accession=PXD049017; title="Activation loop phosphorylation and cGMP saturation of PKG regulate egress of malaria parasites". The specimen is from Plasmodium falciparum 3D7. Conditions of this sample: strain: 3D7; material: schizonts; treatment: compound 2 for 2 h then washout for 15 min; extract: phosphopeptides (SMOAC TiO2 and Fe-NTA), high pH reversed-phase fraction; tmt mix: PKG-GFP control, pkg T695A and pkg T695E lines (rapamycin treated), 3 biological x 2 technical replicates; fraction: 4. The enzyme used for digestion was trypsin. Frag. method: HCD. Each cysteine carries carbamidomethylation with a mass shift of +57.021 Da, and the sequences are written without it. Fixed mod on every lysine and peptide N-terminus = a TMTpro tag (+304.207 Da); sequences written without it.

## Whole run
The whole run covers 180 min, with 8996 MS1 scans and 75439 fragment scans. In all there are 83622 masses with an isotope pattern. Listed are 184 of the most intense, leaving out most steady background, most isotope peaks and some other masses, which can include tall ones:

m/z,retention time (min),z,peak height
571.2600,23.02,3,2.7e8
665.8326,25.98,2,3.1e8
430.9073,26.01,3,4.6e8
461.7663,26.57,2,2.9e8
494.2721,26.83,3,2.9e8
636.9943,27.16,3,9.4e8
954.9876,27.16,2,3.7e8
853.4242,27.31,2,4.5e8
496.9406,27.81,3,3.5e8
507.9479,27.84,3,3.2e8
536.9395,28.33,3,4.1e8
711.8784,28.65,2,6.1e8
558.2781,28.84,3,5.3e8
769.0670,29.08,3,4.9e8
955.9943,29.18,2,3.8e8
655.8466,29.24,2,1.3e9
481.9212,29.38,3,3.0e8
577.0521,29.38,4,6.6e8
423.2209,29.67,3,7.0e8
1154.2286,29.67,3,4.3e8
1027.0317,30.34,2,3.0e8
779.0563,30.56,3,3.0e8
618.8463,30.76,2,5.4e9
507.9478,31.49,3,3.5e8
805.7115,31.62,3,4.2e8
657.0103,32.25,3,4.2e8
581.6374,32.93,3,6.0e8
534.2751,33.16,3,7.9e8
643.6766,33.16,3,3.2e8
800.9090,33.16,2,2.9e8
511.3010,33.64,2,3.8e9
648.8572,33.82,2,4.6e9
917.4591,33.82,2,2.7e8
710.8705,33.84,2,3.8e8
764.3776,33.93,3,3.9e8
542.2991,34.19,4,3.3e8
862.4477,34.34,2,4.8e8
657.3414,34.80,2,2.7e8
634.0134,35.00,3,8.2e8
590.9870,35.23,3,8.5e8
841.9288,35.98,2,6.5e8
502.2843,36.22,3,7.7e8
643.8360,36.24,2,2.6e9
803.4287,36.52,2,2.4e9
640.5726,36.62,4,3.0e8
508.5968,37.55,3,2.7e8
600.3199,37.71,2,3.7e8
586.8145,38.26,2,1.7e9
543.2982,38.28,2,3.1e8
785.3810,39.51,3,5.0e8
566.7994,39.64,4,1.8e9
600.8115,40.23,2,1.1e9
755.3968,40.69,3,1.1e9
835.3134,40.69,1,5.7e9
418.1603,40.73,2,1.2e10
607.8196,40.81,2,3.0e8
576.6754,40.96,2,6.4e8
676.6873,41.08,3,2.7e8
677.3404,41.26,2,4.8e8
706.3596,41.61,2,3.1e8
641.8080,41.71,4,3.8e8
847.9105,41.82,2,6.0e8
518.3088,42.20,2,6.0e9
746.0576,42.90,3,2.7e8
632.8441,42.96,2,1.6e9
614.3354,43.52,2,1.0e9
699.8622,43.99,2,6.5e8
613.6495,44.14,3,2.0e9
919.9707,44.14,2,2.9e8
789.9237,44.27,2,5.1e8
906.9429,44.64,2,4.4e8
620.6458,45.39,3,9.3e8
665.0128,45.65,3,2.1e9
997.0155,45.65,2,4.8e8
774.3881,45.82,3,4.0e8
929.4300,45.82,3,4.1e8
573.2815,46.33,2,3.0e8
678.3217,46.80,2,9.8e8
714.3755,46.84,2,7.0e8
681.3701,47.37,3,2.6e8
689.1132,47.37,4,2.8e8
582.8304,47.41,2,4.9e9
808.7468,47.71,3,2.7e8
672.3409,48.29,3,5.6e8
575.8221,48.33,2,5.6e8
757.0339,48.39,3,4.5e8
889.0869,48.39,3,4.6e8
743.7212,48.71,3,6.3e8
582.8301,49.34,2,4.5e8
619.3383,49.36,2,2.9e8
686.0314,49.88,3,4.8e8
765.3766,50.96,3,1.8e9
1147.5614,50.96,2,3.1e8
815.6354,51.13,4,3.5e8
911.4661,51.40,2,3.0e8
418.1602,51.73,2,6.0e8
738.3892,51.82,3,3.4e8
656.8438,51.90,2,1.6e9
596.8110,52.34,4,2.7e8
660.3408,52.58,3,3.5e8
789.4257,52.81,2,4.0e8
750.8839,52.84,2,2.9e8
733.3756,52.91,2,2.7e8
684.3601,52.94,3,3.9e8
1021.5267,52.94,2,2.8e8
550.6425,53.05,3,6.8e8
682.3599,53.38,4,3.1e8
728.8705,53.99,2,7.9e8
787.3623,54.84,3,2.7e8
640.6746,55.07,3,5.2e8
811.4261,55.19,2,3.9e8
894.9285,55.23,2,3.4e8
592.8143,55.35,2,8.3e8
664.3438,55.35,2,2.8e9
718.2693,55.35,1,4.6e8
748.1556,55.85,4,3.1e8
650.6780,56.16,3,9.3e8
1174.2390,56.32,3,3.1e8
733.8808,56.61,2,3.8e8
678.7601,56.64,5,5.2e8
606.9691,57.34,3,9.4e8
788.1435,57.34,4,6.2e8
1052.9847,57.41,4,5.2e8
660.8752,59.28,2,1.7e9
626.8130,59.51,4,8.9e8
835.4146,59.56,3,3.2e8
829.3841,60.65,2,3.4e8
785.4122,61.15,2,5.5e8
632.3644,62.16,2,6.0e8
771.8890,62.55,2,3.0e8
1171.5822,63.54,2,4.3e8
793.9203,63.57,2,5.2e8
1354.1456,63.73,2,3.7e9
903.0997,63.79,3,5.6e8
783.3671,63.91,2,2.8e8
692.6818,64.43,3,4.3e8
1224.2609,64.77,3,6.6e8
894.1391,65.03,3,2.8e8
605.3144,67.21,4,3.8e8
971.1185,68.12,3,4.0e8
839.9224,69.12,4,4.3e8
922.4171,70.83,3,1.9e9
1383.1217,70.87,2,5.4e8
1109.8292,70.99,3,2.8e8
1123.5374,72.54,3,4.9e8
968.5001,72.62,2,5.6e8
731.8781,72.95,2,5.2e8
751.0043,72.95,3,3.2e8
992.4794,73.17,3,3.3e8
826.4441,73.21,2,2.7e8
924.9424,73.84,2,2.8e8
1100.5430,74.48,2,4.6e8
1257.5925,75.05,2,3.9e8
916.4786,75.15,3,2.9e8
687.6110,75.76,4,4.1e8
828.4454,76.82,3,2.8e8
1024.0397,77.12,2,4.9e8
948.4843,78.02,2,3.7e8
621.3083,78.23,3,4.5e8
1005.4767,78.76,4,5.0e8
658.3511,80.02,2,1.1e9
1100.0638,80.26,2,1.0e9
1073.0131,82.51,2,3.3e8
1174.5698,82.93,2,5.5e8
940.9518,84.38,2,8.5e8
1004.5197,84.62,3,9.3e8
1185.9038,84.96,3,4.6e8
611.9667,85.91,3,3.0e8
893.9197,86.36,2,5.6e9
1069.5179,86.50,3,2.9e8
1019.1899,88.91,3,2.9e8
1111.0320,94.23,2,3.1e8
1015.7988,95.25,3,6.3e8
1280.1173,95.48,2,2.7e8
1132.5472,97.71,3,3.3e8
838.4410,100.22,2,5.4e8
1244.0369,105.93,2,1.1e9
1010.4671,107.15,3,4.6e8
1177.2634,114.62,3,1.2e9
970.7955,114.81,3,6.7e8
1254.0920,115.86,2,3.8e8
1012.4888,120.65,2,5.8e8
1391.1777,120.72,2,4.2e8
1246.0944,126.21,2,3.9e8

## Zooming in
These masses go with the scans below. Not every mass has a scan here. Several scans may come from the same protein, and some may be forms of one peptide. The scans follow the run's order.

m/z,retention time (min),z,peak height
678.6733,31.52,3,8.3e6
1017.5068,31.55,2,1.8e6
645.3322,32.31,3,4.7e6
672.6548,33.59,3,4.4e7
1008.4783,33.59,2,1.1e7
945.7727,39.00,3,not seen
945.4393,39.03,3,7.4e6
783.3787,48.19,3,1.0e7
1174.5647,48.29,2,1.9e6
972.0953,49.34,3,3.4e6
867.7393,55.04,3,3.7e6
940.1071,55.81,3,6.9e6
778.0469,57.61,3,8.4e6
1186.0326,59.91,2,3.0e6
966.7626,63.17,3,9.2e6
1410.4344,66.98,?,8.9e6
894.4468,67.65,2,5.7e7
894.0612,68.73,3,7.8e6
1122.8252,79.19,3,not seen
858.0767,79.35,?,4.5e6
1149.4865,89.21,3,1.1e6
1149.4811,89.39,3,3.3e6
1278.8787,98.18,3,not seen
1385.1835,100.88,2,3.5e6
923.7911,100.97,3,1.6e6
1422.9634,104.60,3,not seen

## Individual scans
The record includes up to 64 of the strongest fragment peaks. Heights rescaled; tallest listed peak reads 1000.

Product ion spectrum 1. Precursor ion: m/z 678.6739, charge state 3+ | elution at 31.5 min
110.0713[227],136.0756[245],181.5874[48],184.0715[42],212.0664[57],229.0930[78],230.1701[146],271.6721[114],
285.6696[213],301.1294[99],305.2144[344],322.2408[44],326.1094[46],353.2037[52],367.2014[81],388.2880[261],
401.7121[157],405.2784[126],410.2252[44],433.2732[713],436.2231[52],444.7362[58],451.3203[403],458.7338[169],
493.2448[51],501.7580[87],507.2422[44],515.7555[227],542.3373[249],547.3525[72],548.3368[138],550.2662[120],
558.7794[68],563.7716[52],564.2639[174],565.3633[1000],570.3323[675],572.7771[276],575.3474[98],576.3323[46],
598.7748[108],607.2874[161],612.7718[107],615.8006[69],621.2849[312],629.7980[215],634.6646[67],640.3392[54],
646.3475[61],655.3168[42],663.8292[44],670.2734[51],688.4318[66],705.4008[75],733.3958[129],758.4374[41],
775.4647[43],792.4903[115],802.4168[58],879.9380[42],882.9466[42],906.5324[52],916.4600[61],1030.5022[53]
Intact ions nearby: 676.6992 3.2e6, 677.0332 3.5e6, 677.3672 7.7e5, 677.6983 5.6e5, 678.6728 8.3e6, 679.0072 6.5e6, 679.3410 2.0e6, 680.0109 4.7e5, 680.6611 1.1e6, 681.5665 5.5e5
Rank 1: QHYS[Phospho]NNNNINK
Confidence: 0.99
Not ruled out: none
Assigned peaks: 451.3203: y1, 565.3633: y2, 792.4903: y4, 906.5324: y5, 433.2732: b1, 570.3323: b2, 285.6696: b2++, 733.3958: b3, 367.2014: b3++, 547.3525: y2-H2O, 548.3368: y2-NH3, 775.4647: y4-NH3, 802.4168: b4-H3PO4, 401.7121: b4-H3PO4++, 916.4600: b5-H3PO4, 458.7338: b5-H3PO4++, 1030.5022: b6-H3PO4, 515.7555: b6-H3PO4++, 572.7771: b7-H3PO4++, 629.7980: b8-H3PO4++, 670.2734: b8-NH3++, 405.2784: a1, 542.3373: a2, 705.4008: a3, 229.0930: internal-NN, 301.1294: internal-HY, 110.0713: H immonium, 136.0756: Y immonium, 305.2144: cleaved tag

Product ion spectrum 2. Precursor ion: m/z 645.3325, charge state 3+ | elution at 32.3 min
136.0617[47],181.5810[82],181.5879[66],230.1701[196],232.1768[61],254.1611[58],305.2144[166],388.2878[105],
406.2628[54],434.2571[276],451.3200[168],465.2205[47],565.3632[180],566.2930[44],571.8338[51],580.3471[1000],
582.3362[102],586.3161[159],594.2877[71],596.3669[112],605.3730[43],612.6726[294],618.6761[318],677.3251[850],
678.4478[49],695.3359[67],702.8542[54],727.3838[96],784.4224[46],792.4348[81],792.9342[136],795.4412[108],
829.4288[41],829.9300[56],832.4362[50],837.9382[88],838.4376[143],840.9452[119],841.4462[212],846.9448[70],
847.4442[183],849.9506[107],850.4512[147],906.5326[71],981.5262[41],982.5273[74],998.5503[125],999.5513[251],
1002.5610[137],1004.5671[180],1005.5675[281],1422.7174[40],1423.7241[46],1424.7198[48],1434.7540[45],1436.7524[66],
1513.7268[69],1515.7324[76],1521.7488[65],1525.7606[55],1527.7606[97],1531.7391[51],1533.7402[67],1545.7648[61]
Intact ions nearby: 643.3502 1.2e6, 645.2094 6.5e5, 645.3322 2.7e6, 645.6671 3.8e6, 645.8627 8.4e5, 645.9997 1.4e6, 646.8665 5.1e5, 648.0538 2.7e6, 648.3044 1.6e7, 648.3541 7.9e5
Rank 1: ECT[Phospho]PRNNINK
Confidence: 0.99
Not ruled out: none
Assigned peaks: 451.3200: y1, 565.3632: y2, 678.4478: y3, 906.5326: y5, 580.3471: y7++, 434.2571: b1, 594.2877: b2, 571.8338: y7-NH3++, 677.3251: b3-H3PO4, 406.2628: a1, 566.2930: a2, 612.6726: precursor-H3PO4+++, 305.2144: cleaved tag

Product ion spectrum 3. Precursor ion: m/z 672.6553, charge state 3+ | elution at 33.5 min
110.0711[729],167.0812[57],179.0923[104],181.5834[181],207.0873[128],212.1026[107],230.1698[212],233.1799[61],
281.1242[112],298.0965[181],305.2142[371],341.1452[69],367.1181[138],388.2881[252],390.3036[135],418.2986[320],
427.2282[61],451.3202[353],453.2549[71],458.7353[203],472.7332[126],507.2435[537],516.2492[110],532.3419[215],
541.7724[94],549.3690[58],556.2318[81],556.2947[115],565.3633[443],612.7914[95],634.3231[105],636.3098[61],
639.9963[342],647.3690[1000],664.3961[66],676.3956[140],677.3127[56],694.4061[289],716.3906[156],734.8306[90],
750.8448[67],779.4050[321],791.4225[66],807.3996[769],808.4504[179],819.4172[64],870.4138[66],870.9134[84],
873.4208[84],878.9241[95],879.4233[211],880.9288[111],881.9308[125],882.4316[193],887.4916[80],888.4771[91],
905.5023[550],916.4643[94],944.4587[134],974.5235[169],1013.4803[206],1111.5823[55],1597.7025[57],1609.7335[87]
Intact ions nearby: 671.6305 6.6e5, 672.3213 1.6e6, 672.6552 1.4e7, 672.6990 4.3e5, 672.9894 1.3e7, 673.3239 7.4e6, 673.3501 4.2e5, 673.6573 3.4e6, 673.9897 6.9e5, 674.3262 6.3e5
Rank 1: INDCHS[Phospho]PNENK
Confidence: 0.99
Not ruled out: none
Assigned peaks: 451.3202: y1, 565.3633: y2, 694.4061: y3, 808.4504: y4, 905.5023: y5, 453.2549: y5++, 418.2986: b1, 532.3419: b2, 647.3690: b3, 807.3996: b4, 944.4587: b5, 472.7332: b5++, 556.2318: b6++, 676.3956: y3-H2O, 791.4225: y4-NH3, 887.4916: y5-H2O, 888.4771: y5-NH3, 974.5235: y6-H3PO4, 1111.5823: y7-H3PO4, 556.2947: y7-H3PO4++, 636.3098: y8-H3PO4++, 750.8448: y10-H3PO4++, 1013.4803: b6-H3PO4, 507.2435: b6-H3PO4++, 612.7914: b8-H3PO4++, 677.3127: b9-H3PO4++, 390.3036: a1, 779.4050: a4, 916.4643: a5, 639.9963: precursor-H3PO4+++, 212.1026: internal-PN, 298.0965: internal-CH, 341.1452: internal-PNE, 110.0711: H immonium, 305.2142: cleaved tag

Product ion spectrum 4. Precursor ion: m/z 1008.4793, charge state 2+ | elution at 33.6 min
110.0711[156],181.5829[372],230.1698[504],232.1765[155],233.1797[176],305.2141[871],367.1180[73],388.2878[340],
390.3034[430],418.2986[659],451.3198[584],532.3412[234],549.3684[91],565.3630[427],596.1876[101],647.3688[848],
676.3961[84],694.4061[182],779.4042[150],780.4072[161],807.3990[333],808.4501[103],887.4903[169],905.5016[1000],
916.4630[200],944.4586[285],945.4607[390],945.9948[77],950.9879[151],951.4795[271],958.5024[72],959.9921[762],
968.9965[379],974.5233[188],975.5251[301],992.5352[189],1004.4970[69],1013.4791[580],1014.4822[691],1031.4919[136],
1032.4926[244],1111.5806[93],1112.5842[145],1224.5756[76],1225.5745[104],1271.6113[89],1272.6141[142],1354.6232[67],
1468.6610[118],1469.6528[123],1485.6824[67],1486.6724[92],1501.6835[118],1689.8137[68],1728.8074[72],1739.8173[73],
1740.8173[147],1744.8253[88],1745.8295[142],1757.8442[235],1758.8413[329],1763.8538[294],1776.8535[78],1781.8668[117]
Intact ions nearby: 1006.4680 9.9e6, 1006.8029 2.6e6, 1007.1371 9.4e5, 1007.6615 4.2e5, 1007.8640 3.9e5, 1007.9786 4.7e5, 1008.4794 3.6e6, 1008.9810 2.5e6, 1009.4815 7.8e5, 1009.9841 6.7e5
The same neutral mass as scan 3, in a different charge state and at about the same time. The peaks in common include that scan's b3, b4, b5, y1, y2, y3, y4 and y5.
Rank 1: INDCHS[Phospho]PNENK
Confidence: 0.99
Not ruled out: none
Assigned peaks: 451.3198: y1, 565.3630: y2, 694.4061: y3, 808.4501: y4, 905.5016: y5, 418.2986: b1, 532.3412: b2, 647.3688: b3, 807.3990: b4, 944.4586: b5, 676.3961: y3-H2O, 887.4903: y5-H2O, 974.5233: y6-H3PO4, 1111.5806: y7-H3PO4, 1271.6113: y8-H3PO4, 1013.4791: b6-H3PO4, 1224.5756: b8-H3PO4, 390.3034: a1, 779.4042: a4, 916.4630: a5, 110.0711: H immonium, 305.2141: cleaved tag, 1014.4822: b6-H3PO4 iso1, 1225.5745: b8-H3PO4 iso1

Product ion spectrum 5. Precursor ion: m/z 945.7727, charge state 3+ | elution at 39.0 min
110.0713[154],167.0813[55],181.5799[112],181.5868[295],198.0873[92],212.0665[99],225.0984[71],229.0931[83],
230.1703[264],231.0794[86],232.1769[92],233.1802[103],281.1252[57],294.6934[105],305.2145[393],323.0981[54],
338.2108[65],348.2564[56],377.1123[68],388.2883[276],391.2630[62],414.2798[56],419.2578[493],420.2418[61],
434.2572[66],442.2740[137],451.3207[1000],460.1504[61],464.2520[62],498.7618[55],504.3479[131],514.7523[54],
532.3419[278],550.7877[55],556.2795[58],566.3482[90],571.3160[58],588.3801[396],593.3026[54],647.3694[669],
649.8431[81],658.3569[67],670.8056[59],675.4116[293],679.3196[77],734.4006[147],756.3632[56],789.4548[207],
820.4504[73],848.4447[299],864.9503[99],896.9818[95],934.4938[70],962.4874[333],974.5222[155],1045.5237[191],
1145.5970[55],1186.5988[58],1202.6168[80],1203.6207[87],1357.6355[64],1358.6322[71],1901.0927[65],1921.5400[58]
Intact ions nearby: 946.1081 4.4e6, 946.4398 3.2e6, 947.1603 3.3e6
Rank 1: NIDSNNT[Phospho]M[Oxidation]NDLGNNQNSHK at M+1
Confidence: 0.95
Not ruled out: none
Assigned peaks: 451.3207: y1, 588.3801: y2, 294.6934: y2++, 675.4116: y3, 338.2108: y3++, 789.4548: y4, 1145.5970: y7, 1202.6168: y8, 658.3569: y9++, 419.2578: b1, 532.3419: b2, 647.3694: b3, 734.4006: b4, 848.4447: b5, 962.4874: b6, 593.3026: y8-NH3++, 649.8431: y9-NH3++, 1045.5237: b7-H3PO4, 391.2630: a1, 504.3479: a2, 820.4504: a5, 934.4938: a6, 225.0984: internal-SH, 229.0931: internal-NN, 377.1123: internal-M[Oxidation]ND, 110.0713: H immonium, 305.2145: cleaved tag, 1203.6207: y8 iso1

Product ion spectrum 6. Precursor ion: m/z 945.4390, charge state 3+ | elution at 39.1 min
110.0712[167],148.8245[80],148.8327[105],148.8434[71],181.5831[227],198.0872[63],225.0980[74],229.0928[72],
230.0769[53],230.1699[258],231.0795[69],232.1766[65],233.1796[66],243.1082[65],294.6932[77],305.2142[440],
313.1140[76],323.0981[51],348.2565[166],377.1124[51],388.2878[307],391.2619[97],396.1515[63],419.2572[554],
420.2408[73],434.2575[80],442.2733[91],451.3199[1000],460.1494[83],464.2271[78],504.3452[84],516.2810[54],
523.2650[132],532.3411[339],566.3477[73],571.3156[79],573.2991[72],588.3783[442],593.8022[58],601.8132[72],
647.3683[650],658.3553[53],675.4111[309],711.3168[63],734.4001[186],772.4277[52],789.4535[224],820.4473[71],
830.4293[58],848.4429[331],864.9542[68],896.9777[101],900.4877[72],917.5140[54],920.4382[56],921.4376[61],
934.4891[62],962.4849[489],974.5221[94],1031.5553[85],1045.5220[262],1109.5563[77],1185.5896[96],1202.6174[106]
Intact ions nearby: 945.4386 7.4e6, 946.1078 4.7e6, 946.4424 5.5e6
Rank 1: NIDSNNT[Phospho]M[Oxidation]NDLGNNQNSHK
Confidence: 0.99
Not ruled out: none
Assigned peaks: 451.3199: y1, 588.3783: y2, 294.6932: y2++, 675.4111: y3, 789.4535: y4, 917.5140: y5, 1031.5553: y6, 516.2810: y6++, 573.2991: y7++, 1202.6174: y8, 601.8132: y8++, 658.3553: y9++, 419.2572: b1, 532.3411: b2, 647.3683: b3, 734.4001: b4, 848.4429: b5, 962.4849: b6, 772.4277: y4-NH3, 900.4877: y5-NH3, 1185.5896: y8-NH3, 830.4293: b5-H2O, 1045.5220: b7-H3PO4, 391.2619: a1, 504.3452: a2, 820.4473: a5, 934.4891: a6, 225.0980: internal-SH, 229.0928: internal-NN, 230.0769: internal-ND, 243.1082: internal-NQ, 377.1124: internal-M[Oxidation]ND, 110.0712: H immonium, 305.2142: cleaved tag

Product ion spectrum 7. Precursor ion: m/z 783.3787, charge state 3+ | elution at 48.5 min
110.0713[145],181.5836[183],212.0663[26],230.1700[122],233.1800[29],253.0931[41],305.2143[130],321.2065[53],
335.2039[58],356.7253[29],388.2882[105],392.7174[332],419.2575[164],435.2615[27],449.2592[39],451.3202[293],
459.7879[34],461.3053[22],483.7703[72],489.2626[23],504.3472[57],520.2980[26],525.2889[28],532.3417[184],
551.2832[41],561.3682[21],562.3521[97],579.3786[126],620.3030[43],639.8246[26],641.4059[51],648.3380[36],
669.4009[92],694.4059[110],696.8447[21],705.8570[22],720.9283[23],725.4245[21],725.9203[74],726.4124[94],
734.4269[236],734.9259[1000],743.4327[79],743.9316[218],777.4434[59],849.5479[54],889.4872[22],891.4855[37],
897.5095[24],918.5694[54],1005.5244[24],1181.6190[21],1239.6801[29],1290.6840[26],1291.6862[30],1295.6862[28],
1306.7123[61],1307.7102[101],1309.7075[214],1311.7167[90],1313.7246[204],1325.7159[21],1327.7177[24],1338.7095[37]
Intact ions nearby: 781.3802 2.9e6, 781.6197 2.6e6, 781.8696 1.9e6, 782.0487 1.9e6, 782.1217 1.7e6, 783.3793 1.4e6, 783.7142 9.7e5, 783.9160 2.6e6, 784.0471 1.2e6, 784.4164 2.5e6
Rank 1: NLHDLS[Phospho]TNNNM[Oxidation]DQK
Confidence: 0.95
Not ruled out: none
Assigned peaks: 451.3202: y1, 579.3786: y2, 694.4059: y3, 419.2575: b1, 532.3417: b2, 669.4009: b3, 335.2039: b3++, 392.7174: b4++, 897.5095: b5, 449.2592: b5++, 561.3682: y2-H2O, 562.3521: y2-NH3, 777.4434: y4-CH4SO, 891.4855: y5-CH4SO, 1005.5244: y6-CH4SO, 483.7703: b6-H3PO4++, 1181.6190: b8-H3PO4, 648.3380: b9-H3PO4++, 504.3472: a2, 641.4059: a3, 110.0713: H immonium, 305.2143: cleaved tag

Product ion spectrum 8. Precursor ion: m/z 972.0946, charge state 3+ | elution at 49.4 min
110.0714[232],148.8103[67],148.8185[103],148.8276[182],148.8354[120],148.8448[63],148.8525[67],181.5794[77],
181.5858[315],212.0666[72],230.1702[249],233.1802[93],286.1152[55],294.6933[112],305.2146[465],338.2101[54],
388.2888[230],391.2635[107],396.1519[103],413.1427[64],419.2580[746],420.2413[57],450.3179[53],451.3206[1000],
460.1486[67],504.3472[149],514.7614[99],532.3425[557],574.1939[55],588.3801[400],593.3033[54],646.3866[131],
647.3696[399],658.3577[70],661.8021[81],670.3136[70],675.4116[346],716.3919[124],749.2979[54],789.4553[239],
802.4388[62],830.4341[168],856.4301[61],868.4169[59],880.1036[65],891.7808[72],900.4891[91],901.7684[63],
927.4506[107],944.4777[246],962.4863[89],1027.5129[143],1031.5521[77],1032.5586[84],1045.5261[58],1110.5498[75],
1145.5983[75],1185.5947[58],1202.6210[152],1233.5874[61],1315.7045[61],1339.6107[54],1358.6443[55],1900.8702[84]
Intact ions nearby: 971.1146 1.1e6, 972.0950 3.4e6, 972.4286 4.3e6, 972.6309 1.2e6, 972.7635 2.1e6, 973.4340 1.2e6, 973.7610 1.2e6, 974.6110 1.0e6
Relative to scan 6, the neutral mass is about 79.97 Da heavier. The peaks in common include scan 6's y1, y2, y2++, y3, y4, y6, y8 and y9++.
Rank 1: NIDS[Phospho]NNT[Phospho]M[Oxidation]NDLGNNQNSHK
Confidence: 0.99
Not ruled out: none
Assigned peaks: 451.3206: y1, 588.3801: y2, 294.6933: y2++, 675.4116: y3, 338.2101: y3++, 789.4553: y4, 1031.5521: y6, 1145.5983: y7, 1202.6210: y8, 1315.7045: y9, 658.3577: y9++, 419.2580: b1, 532.3425: b2, 647.3696: b3, 900.4891: y5-NH3, 1185.5947: y8-NH3, 593.3033: y8-NH3++, 716.3919: b4-H3PO4, 830.4341: b5-H3PO4, 944.4777: b6-H3PO4, 391.2635: a1, 504.3472: a2, 286.1152: internal-GNN, 110.0714: H immonium, 305.2146: cleaved tag, 1032.5586: y6 iso1

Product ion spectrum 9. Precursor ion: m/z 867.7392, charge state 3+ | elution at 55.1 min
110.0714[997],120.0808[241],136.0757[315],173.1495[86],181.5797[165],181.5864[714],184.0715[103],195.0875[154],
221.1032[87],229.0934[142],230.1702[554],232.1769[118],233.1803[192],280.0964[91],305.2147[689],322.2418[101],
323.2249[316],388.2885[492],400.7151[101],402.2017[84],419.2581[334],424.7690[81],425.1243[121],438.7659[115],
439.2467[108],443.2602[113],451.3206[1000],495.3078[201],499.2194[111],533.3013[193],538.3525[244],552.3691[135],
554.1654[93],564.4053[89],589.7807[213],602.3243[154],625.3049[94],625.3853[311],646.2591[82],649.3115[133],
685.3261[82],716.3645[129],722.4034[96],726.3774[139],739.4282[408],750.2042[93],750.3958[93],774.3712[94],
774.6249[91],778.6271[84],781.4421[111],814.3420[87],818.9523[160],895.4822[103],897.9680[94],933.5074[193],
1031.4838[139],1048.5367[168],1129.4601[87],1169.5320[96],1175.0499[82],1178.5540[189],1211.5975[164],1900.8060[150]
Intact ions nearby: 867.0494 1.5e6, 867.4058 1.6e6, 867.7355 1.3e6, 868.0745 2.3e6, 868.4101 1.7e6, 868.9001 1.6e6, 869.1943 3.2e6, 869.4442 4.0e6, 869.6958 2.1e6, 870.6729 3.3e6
Rank 1: NNS[Phospho]NSNNFIYDGHNSSK at M+1
Confidence: 0.98
Not ruled out: none
Assigned peaks: 451.3206: y1, 538.3525: y2, 625.3853: y3, 739.4282: y4, 933.5074: y6, 1048.5367: y7, 1211.5975: y8, 419.2581: b1, 533.3013: b2, 814.3420: b4, 1129.4601: b7, 722.4034: y4-NH3, 602.3243: b3-H3PO4, 716.3645: b4-H3PO4, 1031.4838: b7-H3PO4, 1178.5540: b8-H3PO4, 195.0875: internal-GH, 229.0934: internal-NN, 110.0714: H immonium, 120.0808: F immonium, 136.0757: Y immonium, 305.2147: cleaved tag

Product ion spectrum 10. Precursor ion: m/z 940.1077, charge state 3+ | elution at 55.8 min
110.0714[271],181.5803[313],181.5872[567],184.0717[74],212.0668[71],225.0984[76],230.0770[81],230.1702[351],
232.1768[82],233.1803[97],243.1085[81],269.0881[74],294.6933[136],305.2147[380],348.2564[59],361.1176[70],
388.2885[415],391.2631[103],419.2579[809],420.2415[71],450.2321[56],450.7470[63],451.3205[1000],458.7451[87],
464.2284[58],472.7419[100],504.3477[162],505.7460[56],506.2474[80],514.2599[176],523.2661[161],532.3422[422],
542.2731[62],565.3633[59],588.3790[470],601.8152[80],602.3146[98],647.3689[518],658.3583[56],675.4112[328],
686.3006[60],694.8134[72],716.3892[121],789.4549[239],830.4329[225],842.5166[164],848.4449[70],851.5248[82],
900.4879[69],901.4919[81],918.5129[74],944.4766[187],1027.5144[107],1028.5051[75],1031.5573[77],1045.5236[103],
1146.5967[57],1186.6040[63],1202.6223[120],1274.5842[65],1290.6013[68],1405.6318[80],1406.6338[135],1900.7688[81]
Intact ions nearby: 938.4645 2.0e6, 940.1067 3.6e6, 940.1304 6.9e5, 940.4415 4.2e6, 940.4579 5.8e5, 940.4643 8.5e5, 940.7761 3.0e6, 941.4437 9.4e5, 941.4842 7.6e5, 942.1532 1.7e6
Compared with scan 6, this peptide measures about 15.99 Da lighter. Shared peaks include that scan's y2, y2++, y3, y4, y6, y8, y8++ and y9++.
Rank 1: NIDS[Phospho]NNTMNDLGNNQNSHK
Confidence: 0.95
Not ruled out: none
Assigned peaks: 451.3205: y1, 588.3790: y2, 294.6933: y2++, 675.4112: y3, 789.4549: y4, 1031.5573: y6, 1202.6223: y8, 601.8152: y8++, 658.3583: y9++, 419.2579: b1, 532.3422: b2, 647.3689: b3, 900.4879: y5-NH3, 450.7470: y5-NH3++, 716.3892: b4-H3PO4, 830.4329: b5-H3PO4, 944.4766: b6-H3PO4, 1045.5236: b7-H3PO4, 1290.6013: b9-H3PO4, 1405.6318: b10-H3PO4, 391.2631: a1, 504.3477: a2, 225.0984: internal-SH, 230.0770: internal-ND, 243.1085: internal-NQ, 361.1176: internal-MND, 110.0714: H immonium, 305.2147: cleaved tag, 602.3146: y8++ iso1, 1406.6338: b10-H3PO4 iso1

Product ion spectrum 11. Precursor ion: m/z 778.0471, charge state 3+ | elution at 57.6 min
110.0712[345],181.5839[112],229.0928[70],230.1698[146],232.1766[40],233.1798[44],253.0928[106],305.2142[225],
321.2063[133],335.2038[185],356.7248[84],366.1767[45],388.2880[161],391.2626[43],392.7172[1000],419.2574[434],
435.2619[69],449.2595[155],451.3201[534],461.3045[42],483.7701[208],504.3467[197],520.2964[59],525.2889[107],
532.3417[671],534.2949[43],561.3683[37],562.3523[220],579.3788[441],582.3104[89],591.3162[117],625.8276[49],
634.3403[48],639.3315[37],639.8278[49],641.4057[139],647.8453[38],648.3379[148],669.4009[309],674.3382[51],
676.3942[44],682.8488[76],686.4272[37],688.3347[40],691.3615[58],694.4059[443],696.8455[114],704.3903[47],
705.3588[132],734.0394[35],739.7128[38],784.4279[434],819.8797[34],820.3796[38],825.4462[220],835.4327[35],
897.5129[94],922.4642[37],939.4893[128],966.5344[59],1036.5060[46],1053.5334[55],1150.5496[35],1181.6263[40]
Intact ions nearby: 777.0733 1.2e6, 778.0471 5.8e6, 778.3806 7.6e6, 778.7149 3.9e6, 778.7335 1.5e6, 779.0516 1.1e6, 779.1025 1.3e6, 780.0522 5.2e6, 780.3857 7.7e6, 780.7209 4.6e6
Relative to scan 7, the neutral mass is about 15.99 Da lighter. The peaks in common include scan 7's b3, b3++, b4++, b5, b5++, y1, y2 and y3.
Rank 1: NLHDLS[Phospho]TNNNMDQK
Confidence: 0.98
Not ruled out: none
Assigned peaks: 451.3201: y1, 579.3788: y2, 694.4059: y3, 825.4462: y4, 939.4893: y5, 1053.5334: y6, 419.2574: b1, 532.3417: b2, 669.4009: b3, 335.2038: b3++, 784.4279: b4, 392.7172: b4++, 897.5129: b5, 449.2595: b5++, 561.3683: y2-H2O, 562.3523: y2-NH3, 676.3942: y3-H2O, 922.4642: y5-NH3, 1036.5060: y6-NH3, 1150.5496: y7-NH3, 966.5344: b6-H3PO4, 483.7701: b6-H3PO4++, 534.2949: b7-H3PO4++, 1181.6263: b8-H3PO4, 591.3162: b8-H3PO4++, 648.3379: b9-H3PO4++, 705.3588: b10-H3PO4++, 391.2626: a1, 504.3467: a2, 641.4057: a3, 229.0928: internal-NN, 253.0928: internal-HD, 366.1767: internal-LHD, 110.0712: H immonium, 305.2142: cleaved tag

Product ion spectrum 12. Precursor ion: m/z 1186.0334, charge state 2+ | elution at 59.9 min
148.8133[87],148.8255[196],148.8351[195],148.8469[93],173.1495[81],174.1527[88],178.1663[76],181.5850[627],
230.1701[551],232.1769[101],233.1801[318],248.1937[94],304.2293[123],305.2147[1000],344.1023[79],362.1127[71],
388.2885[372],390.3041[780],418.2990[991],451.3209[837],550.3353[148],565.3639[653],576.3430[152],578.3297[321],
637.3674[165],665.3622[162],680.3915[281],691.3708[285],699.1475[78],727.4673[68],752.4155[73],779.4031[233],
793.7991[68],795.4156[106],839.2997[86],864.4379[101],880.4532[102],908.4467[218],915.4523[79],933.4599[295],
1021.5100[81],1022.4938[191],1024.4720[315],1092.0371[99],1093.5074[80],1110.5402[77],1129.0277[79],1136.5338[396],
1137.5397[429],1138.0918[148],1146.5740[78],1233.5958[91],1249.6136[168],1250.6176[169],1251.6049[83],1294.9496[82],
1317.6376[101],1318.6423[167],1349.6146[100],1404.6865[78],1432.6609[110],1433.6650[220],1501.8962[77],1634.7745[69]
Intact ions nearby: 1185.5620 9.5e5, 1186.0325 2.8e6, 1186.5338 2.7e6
Rank 1: ICSNENNICS[Phospho]DDNK
Confidence: 0.99
Not ruled out: none
Assigned peaks: 451.3209: y1, 565.3639: y2, 680.3915: y3, 795.4156: y4, 418.2990: b1, 578.3297: b2, 665.3622: b3, 779.4031: b4, 908.4467: b5, 1022.4938: b6, 1136.5338: b7, 1249.6136: b8, 864.4379: y5-H3PO4, 1024.4720: y6-H3PO4, 1251.6049: y8-H3PO4, 390.3041: a1, 550.3353: a2, 637.3674: a3, 880.4532: a5, 344.1023: internal-CSN-H2O, 362.1127: internal-CSN, 305.2147: cleaved tag, 1137.5397: b7 iso1, 1250.6176: b8 iso1

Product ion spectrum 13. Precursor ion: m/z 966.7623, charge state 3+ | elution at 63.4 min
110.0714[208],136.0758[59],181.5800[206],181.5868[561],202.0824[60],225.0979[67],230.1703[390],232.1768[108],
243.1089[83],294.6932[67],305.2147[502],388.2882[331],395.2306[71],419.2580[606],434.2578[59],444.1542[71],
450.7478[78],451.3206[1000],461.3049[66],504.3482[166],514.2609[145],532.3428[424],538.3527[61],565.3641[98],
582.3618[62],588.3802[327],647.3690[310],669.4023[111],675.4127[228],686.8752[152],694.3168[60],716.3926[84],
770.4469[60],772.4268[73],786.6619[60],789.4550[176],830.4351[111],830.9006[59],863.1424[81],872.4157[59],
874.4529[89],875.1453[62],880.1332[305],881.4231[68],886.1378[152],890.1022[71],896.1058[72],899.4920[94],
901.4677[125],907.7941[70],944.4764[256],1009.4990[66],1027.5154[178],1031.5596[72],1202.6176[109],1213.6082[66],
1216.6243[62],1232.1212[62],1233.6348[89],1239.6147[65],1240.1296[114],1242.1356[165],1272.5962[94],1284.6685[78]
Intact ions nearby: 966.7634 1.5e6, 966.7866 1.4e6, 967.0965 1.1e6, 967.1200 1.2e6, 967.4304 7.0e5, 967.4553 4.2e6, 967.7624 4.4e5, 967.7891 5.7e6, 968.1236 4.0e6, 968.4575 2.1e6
Relative to scan 10, the neutral mass is about 79.96 Da heavier. The peaks in common include scan 10's b3, y1, y2, y2++, y3, y4, y6 and y8.
Rank 1: NIDS[Phospho]NNT[Phospho]MNDLGNNQNSHK
Confidence: 0.99
Not ruled out: none
Assigned peaks: 451.3206: y1, 588.3802: y2, 294.6932: y2++, 675.4127: y3, 789.4550: y4, 395.2306: y4++, 1031.5596: y6, 1202.6176: y8, 419.2580: b1, 532.3428: b2, 647.3690: b3, 772.4268: y4-NH3, 450.7478: y5-NH3++, 716.3926: b4-H3PO4, 830.4351: b5-H3PO4, 944.4764: b6-H3PO4, 504.3482: a2, 202.0824: internal-NS, 225.0979: internal-SH, 243.1089: internal-NQ, 110.0714: H immonium, 305.2147: cleaved tag

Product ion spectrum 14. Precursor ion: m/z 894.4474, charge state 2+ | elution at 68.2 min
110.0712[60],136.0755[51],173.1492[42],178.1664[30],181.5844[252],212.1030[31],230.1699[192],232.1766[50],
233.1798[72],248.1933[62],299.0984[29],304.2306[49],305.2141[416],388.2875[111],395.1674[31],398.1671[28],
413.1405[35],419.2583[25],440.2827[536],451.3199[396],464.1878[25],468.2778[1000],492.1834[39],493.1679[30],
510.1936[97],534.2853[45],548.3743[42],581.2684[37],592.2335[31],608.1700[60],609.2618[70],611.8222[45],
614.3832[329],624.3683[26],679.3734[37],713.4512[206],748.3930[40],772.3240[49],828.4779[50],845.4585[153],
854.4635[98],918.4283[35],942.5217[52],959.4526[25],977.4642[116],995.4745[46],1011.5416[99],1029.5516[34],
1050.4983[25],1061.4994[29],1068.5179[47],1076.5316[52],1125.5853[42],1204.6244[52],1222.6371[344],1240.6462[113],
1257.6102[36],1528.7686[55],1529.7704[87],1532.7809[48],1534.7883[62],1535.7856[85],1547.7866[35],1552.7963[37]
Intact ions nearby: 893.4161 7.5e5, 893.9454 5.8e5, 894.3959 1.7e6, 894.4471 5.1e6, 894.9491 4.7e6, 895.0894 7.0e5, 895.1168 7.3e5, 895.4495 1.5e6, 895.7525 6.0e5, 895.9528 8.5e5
Rank 1: YPNS[Phospho]NDVYK
Confidence: 0.99
Not ruled out: none
Assigned peaks: 451.3199: y1, 614.3832: y2, 713.4512: y3, 828.4779: y4, 942.5217: y5, 468.2778: b1, 679.3734: b3, 1011.5416: y6-H3PO4, 1125.5853: y7-H3PO4, 1222.6371: y8-H3PO4, 611.8222: y8-H3PO4++, 748.3930: b4-H3PO4, 977.4642: b6-H3PO4, 1076.5316: b7-H3PO4, 440.2827: a1, 845.4585: precursor-H3PO4++, 212.1030: internal-PN, 608.1700: internal-PNS[Phospho]ND, 136.0755: Y immonium, 305.2141: cleaved tag

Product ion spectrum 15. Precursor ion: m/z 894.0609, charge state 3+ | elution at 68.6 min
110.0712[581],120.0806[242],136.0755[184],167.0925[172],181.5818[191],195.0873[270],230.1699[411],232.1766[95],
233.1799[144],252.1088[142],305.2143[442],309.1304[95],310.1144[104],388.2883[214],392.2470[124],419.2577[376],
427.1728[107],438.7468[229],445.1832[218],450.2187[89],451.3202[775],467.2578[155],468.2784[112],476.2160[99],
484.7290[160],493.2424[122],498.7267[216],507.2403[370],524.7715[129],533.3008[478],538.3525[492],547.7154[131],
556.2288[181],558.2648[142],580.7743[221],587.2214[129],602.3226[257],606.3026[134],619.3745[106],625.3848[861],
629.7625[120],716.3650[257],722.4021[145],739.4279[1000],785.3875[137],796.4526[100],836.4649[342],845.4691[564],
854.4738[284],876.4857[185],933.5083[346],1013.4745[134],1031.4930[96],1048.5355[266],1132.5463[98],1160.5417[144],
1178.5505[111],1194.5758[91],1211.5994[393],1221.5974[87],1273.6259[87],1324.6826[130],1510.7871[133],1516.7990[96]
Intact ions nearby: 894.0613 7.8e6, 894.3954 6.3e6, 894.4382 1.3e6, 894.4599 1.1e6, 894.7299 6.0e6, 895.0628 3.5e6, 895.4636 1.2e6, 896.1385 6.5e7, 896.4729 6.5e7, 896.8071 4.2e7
Rank 1: NNS[Phospho]NS[Phospho]NNFIYDGHNSSK
Confidence: 0.99
Not ruled out: none
Assigned peaks: 451.3202: y1, 538.3525: y2, 625.3848: y3, 739.4279: y4, 876.4857: y5, 438.7468: y5++, 933.5083: y6, 467.2578: y6++, 1048.5355: y7, 524.7715: y7++, 1211.5994: y8, 606.3026: y8++, 1324.6826: y9, 419.2577: b1, 533.3008: b2, 722.4021: y4-NH3, 1194.5758: y8-NH3, 602.3226: b3-H3PO4, 716.3650: b4-H3PO4, 167.0925: internal-GH-CO, 195.0873: internal-GH, 252.1088: internal-HN, 309.1304: internal-GHN, 310.1144: internal-DGH, 110.0712: H immonium, 120.0806: F immonium, 136.0755: Y immonium, 305.2143: cleaved tag

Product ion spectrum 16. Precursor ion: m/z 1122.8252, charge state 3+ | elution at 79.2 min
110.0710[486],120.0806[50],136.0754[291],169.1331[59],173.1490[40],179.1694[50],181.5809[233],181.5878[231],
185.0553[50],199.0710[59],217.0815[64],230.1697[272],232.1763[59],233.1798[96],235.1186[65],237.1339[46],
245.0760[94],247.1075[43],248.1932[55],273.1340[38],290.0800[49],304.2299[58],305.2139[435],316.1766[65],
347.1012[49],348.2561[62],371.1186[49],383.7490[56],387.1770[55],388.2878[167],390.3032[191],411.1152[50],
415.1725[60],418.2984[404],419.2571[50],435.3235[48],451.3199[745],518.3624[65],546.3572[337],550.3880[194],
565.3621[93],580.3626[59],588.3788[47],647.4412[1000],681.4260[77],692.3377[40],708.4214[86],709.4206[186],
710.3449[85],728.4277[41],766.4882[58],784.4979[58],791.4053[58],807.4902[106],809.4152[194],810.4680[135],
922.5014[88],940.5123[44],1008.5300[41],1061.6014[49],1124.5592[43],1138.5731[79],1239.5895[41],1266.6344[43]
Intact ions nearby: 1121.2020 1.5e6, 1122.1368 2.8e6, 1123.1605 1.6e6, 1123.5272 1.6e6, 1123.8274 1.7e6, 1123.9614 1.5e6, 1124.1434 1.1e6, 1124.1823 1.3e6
Rank 1: LQYTES[Phospho]DDEGSDEYCEGGYHPVK
Confidence: 0.60
Not ruled out: LQYTESDDEGSDEY[Phospho]CEGGYHPVK (confidence 0.15); LQYTESDDEGS[Phospho]DEYCEGGYHPVK (confidence 0.10)
The doubt is over which residue is modified.
Assigned peaks (first sequence): 451.3199: y1, 550.3880: y2, 647.4412: y3, 784.4979: y4, 1061.6014: y7, 418.2984: b1, 546.3572: b2, 709.4206: b3, 810.4680: b4, 766.4882: y4-H2O, 1008.5300: b6-H3PO4, 390.3032: a1, 518.3624: a2, 681.4260: a3, 217.0815: internal-DE-CO, 235.1186: internal-HP, 245.0760: internal-DE, 290.0800: internal-CE, 347.1012: internal-CEG, 415.1725: internal-GGYH, 110.0710: H immonium, 136.0754: Y immonium, 305.2139: cleaved tag

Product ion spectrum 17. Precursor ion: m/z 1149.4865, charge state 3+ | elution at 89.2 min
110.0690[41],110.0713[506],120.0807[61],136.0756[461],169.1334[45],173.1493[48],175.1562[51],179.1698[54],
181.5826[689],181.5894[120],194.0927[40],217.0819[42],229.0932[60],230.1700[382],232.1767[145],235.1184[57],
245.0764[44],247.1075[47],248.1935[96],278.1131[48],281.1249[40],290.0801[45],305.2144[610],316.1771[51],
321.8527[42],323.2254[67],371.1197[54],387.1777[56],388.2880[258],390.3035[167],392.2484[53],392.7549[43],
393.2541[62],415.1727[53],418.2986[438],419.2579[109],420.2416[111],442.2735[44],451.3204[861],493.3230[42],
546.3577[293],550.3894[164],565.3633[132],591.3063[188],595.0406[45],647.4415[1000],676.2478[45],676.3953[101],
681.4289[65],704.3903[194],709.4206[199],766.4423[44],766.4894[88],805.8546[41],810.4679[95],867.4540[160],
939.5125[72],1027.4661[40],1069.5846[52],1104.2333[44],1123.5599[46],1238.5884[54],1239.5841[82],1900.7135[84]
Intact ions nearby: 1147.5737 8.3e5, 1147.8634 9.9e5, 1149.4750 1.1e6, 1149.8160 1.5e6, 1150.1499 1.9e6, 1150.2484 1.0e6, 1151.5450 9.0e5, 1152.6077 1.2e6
Rank 1: LQYTES[Phospho]DDEGSDEYCEGGY[Phospho]HPVK
Confidence: 0.35
Not ruled out: LQYTES[Phospho]DDEGS[Phospho]DEYCEGGYHPVK (confidence 0.30); LQYTES[Phospho]DDEGSDEY[Phospho]CEGGYHPVK (confidence 0.30)
The doubt is over which residue is modified.
Assigned peaks (first sequence): 451.3204: y1, 550.3894: y2, 647.4415: y3, 392.7549: y4++, 418.2986: b1, 546.3577: b2, 709.4206: b3, 810.4679: b4, 939.5125: b5, 766.4894: y4-H2O, 1123.5599: b7-H3PO4, 1238.5884: b8-H3PO4, 390.3035: a1, 681.4289: a3, 217.0819: internal-DE-CO, 235.1184: internal-HP, 245.0764: internal-DE, 290.0801: internal-CE, 110.0713: H immonium, 136.0756: Y immonium, 305.2144: cleaved tag, 1239.5841: b8-H3PO4 iso1

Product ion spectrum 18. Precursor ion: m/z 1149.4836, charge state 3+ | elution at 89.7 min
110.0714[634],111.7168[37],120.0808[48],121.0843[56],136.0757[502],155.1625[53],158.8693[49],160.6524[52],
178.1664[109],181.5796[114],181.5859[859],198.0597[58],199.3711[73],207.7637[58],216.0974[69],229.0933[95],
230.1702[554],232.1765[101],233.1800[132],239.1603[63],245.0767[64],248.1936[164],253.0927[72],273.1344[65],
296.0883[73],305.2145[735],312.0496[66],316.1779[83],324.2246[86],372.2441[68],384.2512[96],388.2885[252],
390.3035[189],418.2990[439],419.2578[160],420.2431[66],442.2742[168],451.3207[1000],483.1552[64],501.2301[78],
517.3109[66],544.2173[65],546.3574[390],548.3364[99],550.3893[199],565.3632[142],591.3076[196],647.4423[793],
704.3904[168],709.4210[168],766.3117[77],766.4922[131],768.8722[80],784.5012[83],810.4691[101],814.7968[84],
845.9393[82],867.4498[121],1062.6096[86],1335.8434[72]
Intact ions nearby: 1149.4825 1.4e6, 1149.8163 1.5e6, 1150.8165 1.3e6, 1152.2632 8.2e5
Rank 1: LQYTES[Phospho]DDEGS[Phospho]DEYCEGGYHPVK
Confidence: 0.35
Not ruled out: LQYTES[Phospho]DDEGSDEY[Phospho]CEGGYHPVK (confidence 0.20); LQYTES[Phospho]DDEGSDEYCEGGY[Phospho]HPVK (confidence 0.20)
The doubt is over which residue is modified.
Assigned peaks (first sequence): 451.3207: y1, 550.3893: y2, 647.4423: y3, 324.2246: y3++, 784.5012: y4, 418.2990: b1, 546.3574: b2, 709.4210: b3, 810.4691: b4, 766.4922: y4-H2O, 390.3035: a1, 245.0767: internal-DE, 110.0714: H immonium, 136.0757: Y immonium, 305.2145: cleaved tag

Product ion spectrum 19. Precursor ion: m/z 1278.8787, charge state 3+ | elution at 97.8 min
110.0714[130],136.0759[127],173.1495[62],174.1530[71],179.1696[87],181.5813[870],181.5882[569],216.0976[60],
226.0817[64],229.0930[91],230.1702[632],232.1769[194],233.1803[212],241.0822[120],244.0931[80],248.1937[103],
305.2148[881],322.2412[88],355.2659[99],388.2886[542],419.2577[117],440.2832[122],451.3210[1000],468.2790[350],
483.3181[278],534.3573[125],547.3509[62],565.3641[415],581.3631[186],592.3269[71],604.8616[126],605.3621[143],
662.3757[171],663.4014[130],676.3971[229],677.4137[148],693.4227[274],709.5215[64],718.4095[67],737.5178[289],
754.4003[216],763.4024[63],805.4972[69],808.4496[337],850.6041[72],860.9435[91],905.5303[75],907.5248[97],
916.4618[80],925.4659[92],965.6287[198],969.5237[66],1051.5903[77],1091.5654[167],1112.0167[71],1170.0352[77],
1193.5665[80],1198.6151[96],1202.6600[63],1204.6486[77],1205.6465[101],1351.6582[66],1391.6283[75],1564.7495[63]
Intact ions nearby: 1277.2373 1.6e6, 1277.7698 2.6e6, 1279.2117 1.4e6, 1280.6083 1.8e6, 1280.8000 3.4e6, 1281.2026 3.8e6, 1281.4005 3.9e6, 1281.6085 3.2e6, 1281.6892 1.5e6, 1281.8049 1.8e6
Rank 1: KIDQDDS[Phospho]DET[Phospho]EEEDDLS[Phospho]DVDQNK
Confidence: 0.85
Not ruled out: none
Assigned peaks: 451.3210: y1, 565.3641: y2, 693.4227: y3, 808.4496: y4, 907.5248: y5, 737.5178: b1, 850.6041: b2, 965.6287: b3, 483.3181: b3++, 547.3509: b4++, 604.8616: b5++, 662.3757: b6++, 676.3971: y3-NH3, 1091.5654: y7-H3PO4, 1204.6486: y8-H3PO4, 754.4003: b8-H3PO4++, 709.5215: a1, 305.2148: cleaved tag, 605.3621: b5++ iso1, 1205.6465: y8-H3PO4 iso1

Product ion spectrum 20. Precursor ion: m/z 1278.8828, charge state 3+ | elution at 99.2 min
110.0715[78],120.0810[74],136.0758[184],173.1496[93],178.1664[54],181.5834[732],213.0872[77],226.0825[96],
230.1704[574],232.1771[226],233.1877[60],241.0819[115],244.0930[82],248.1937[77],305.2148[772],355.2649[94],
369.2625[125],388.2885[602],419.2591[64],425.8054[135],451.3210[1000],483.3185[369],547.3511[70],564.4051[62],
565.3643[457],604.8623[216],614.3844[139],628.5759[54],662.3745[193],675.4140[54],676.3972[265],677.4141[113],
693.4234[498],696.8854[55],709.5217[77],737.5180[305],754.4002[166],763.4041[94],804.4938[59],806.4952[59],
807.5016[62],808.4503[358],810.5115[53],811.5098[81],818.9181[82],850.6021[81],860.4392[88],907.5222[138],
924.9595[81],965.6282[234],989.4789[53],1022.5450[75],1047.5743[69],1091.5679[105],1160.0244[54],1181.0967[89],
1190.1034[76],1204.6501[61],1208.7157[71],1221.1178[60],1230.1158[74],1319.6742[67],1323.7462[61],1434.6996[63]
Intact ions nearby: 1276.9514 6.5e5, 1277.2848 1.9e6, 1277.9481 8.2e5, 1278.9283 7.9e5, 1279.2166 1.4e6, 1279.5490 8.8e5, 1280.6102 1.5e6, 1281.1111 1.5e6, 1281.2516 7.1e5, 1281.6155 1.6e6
Same precursor as scan 19. Recurring here: that scan's b4++, b5++, b6++, y1, y2, y3, y4 and y5.
Rank 1: KIDQDDS[Phospho]DET[Phospho]EEEDDLS[Phospho]DVDQNK
Confidence: 0.99
Not ruled out: none
Assigned peaks: 451.3210: y1, 565.3643: y2, 693.4234: y3, 808.4503: y4, 907.5222: y5, 1022.5450: y6, 737.5180: b1, 369.2625: b1++, 850.6021: b2, 425.8054: b2++, 965.6282: b3, 483.3185: b3++, 547.3511: b4++, 1208.7157: b5, 604.8623: b5++, 1323.7462: b6, 662.3745: b6++, 675.4140: y3-H2O, 676.3972: y3-NH3, 1091.5679: y7-H3PO4, 1204.6501: y8-H3PO4, 1319.6742: y9-H3PO4, 1434.6996: y10-H3PO4, 696.8854: b7-H3PO4++, 754.4002: b8-H3PO4++, 818.9181: b9-H3PO4++, 709.5217: a1, 244.0930: internal-DQ, 305.2148: cleaved tag

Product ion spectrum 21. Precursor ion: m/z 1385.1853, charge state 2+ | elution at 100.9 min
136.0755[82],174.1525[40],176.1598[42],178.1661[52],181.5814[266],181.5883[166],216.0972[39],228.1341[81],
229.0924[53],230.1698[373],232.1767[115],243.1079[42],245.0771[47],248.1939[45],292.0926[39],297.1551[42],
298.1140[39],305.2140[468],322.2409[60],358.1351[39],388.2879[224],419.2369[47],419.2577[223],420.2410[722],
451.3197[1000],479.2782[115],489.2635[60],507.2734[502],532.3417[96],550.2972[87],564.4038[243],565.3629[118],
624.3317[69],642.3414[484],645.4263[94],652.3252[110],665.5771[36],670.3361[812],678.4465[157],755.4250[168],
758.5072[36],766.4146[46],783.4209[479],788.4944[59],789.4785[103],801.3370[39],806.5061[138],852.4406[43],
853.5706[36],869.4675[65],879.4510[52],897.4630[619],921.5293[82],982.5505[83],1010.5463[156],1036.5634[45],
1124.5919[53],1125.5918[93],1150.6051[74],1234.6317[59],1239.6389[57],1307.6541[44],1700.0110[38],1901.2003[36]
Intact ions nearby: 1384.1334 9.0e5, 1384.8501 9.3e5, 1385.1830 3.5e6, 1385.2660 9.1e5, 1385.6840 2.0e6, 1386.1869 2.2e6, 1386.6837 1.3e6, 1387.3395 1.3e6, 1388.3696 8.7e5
Rank 1: DSYININNS[Phospho]LTNDDQNLK
Confidence: 0.90
Not ruled out: DSYININNSLT[Phospho]NDDQNLK (confidence 0.10)
The doubt is over which residue is modified.
Assigned peaks (first sequence): 451.3197: y1, 564.4038: y2, 678.4465: y3, 806.5061: y4, 921.5293: y5, 1036.5634: y6, 1150.6051: y7, 420.2410: b1, 507.2734: b2, 670.3361: b3, 783.4209: b4, 897.4630: b5, 1010.5463: b6, 1124.5919: b7, 788.4944: y4-H2O, 789.4785: y4-NH3, 1234.6317: y8-NH3, 489.2635: b2-H2O, 652.3252: b3-H2O, 879.4510: b5-H2O, 1307.6541: b9-H3PO4, 479.2782: a2, 642.3414: a3, 755.4250: a4, 869.4675: a5, 982.5505: a6, 216.0972: internal-TN, 228.1341: internal-IN, 229.0924: internal-NN, 243.1079: internal-QN, 358.1351: internal-DQN, 136.0755: Y immonium, 305.2140: cleaved tag

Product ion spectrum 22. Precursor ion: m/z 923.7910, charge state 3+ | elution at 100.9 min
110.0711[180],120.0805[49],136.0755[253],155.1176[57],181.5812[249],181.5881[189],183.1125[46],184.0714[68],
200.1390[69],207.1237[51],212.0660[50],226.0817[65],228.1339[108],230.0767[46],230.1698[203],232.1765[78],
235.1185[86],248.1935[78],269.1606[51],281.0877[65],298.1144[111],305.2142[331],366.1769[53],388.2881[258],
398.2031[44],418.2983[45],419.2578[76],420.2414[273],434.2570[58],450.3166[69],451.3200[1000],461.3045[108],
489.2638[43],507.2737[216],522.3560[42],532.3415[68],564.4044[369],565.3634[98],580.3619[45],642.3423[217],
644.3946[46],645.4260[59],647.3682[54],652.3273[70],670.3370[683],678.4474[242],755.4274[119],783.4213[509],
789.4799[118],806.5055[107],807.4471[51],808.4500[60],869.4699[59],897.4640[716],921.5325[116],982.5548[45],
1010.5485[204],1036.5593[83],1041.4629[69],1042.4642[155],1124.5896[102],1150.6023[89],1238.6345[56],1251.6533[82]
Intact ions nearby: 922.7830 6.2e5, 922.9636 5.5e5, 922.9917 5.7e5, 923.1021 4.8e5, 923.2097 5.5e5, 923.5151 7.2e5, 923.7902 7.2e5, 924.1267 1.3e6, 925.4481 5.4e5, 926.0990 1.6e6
The same neutral mass as scan 21, at another charge and at about the same time. Shared peaks include that scan's b7, y1, y2, y3, y4, y5, y6 and y7.
Rank 1: DSYININNS[Phospho]LTNDDQNLK
Confidence: 0.95
Not ruled out: none
Assigned peaks: 451.3200: y1, 564.4044: y2, 678.4474: y3, 806.5055: y4, 921.5325: y5, 1036.5593: y6, 1150.6023: y7, 1251.6533: y8, 420.2414: b1, 507.2737: b2, 670.3370: b3, 783.4213: b4, 897.4640: b5, 1010.5485: b6, 1124.5896: b7, 1238.6345: b8, 789.4799: y4-NH3, 489.2638: b2-H2O, 652.3273: b3-H2O, 642.3423: a3, 755.4274: a4, 869.4699: a5, 982.5548: a6, 200.1390: internal-IN-CO, 228.1339: internal-IN, 230.0767: internal-ND, 281.0877: internal-S[Phospho]L, 136.0755: Y immonium, 305.2142: cleaved tag

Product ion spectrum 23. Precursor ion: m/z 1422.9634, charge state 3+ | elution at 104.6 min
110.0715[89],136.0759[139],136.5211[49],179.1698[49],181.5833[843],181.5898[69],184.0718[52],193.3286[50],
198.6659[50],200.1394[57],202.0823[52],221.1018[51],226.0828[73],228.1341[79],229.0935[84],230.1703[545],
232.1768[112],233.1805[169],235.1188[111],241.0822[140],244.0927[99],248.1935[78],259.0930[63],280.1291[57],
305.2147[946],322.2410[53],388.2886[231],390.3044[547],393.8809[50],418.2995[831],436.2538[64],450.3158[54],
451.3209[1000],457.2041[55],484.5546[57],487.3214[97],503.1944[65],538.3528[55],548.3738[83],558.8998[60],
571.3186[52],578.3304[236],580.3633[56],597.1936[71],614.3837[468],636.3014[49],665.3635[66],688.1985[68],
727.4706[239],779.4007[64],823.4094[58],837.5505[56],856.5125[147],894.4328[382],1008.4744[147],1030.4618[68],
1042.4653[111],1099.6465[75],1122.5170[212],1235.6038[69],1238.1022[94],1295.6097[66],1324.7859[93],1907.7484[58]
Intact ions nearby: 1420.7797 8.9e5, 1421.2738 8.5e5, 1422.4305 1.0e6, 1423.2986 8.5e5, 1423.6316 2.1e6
Rank 1: ICSNDNNICS[Phospho]DDNN[Deamidated]ICSEREQMNLEELYK
Confidence: 0.20
Not ruled out: ICSNDNNICS[Phospho]DDN[Deamidated]NICSEREQMNLEELYK (confidence 0.20); ICSNDNNICS[Phospho]DDNNICSEREQMN[Deamidated]LEELYK (confidence 0.20); ICSNDNNICS[Phospho]DDNNICSEREQMNLEELYK at M+1 (confidence 0.10)
Either deamidation, or the instrument picked a heavier isotope.
Assigned peaks (first sequence): 451.3209: y1, 614.3837: y2, 727.4706: y3, 856.5125: y4, 1238.1022: y17++, 1295.6097: y18++, 418.2995: b1, 578.3304: b2, 665.3635: b3, 779.4007: b4, 894.4328: b5, 1008.4744: b6, 1122.5170: b7, 1235.6038: b8, 390.3044: a1, 184.0718: internal-SN-H2O, 200.1394: internal-NI-CO, 202.0823: internal-SN, 228.1341: internal-NI, 229.0935: internal-NN, 241.0822: internal-EE-H2O, 259.0930: internal-EE, 457.2041: internal-DNNI, 503.1944: internal-NN[Deamidated]IC, 136.0759: Y immonium, 305.2147: cleaved tag

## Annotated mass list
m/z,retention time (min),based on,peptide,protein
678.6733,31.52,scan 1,QHYS[Phospho]NNNNINK,non-specific serine/threonine protein kinase (O77306)
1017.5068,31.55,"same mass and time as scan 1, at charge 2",QHYS[Phospho]NNNNINK,non-specific serine/threonine protein kinase (O77306)
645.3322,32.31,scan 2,ECT[Phospho]PRNNINK,non-specific serine/threonine protein kinase (O77306)
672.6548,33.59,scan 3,INDCHS[Phospho]PNENK,non-specific serine/threonine protein kinase (O77306)
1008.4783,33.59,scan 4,INDCHS[Phospho]PNENK,non-specific serine/threonine protein kinase (O77306)
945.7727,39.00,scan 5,NIDSNNT[Phospho]M[Oxidation]NDLGNNQNSHK at M+1,non-specific serine/threonine protein kinase (O77306)
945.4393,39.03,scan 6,NIDSNNT[Phospho]M[Oxidation]NDLGNNQNSHK,non-specific serine/threonine protein kinase (O77306)
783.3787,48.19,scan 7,NLHDLS[Phospho]TNNNM[Oxidation]DQK,non-specific serine/threonine protein kinase (O77306)
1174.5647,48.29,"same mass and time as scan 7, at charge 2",NLHDLS[Phospho]TNNNM[Oxidation]DQK,non-specific serine/threonine protein kinase (O77306)
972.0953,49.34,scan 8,NIDS[Phospho]NNT[Phospho]M[Oxidation]NDLGNNQNSHK,non-specific serine/threonine protein kinase (O77306)
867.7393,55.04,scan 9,NNS[Phospho]NSNNFIYDGHNSSK at M+1,non-specific serine/threonine protein kinase (O77306)
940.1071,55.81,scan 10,NIDS[Phospho]NNTMNDLGNNQNSHK,non-specific serine/threonine protein kinase (O77306)
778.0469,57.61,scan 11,NLHDLS[Phospho]TNNNMDQK,non-specific serine/threonine protein kinase (O77306)
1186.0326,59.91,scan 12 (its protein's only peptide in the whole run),ICSNENNICS[Phospho]DDNK,Uncharacterized protein (Q8IEA1) (rests on one peptide)
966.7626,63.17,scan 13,NIDS[Phospho]NNT[Phospho]MNDLGNNQNSHK,non-specific serine/threonine protein kinase (O77306)
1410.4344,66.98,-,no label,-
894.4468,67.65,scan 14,YPNS[Phospho]NDVYK,non-specific serine/threonine protein kinase (O77306)
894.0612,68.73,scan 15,NNS[Phospho]NS[Phospho]NNFIYDGHNSSK,non-specific serine/threonine protein kinase (O77306)
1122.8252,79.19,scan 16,LQYTES[Phospho]DDEGSDEYCEGGYHPVK (site uncertain),non-specific serine/threonine protein kinase (O77306)
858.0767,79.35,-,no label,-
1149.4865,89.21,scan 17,LQYTES[Phospho]DDEGSDEYCEGGY[Phospho]HPVK (site uncertain),non-specific serine/threonine protein kinase (O77306)
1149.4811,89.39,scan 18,LQYTES[Phospho]DDEGS[Phospho]DEYCEGGYHPVK (only a guess),"non-specific serine/threonine protein kinase (O77306), if the peptide is right"
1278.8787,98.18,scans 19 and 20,KIDQDDS[Phospho]DET[Phospho]EEEDDLS[Phospho]DVDQNK,non-specific serine/threonine protein kinase (O77306)
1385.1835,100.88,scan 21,DSYININNS[Phospho]LTNDDQNLK (site uncertain),non-specific serine/threonine protein kinase (O77306)
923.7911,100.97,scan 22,DSYININNS[Phospho]LTNDDQNLK,non-specific serine/threonine protein kinase (O77306)
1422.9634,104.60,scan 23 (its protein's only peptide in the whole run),ICSNDNNICS[Phospho]DDNN[Deamidated]ICSEREQMNLEELYK (only a guess),"Uncharacterized protein (Q8IEA1), if the peptide is right (rests on one peptide)"

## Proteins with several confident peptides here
- Scans 1, 2, 3, 4, 5, 6, 7, 8, 9, 10, 11, 13, 14, 15, 16, 17, 19, 20, 21 and 22: 10 peptides of non-specific serine/threonine protein kinase (PF3D7_0302100, O77306). These scans cover residues 27-49, 347-364, 395-405, 560-582, 598-606, 643-661, 878-894, 1199-1208, 1245-1255 and 1274-1287 of its 1338 residues. Scan 18 may belong here too.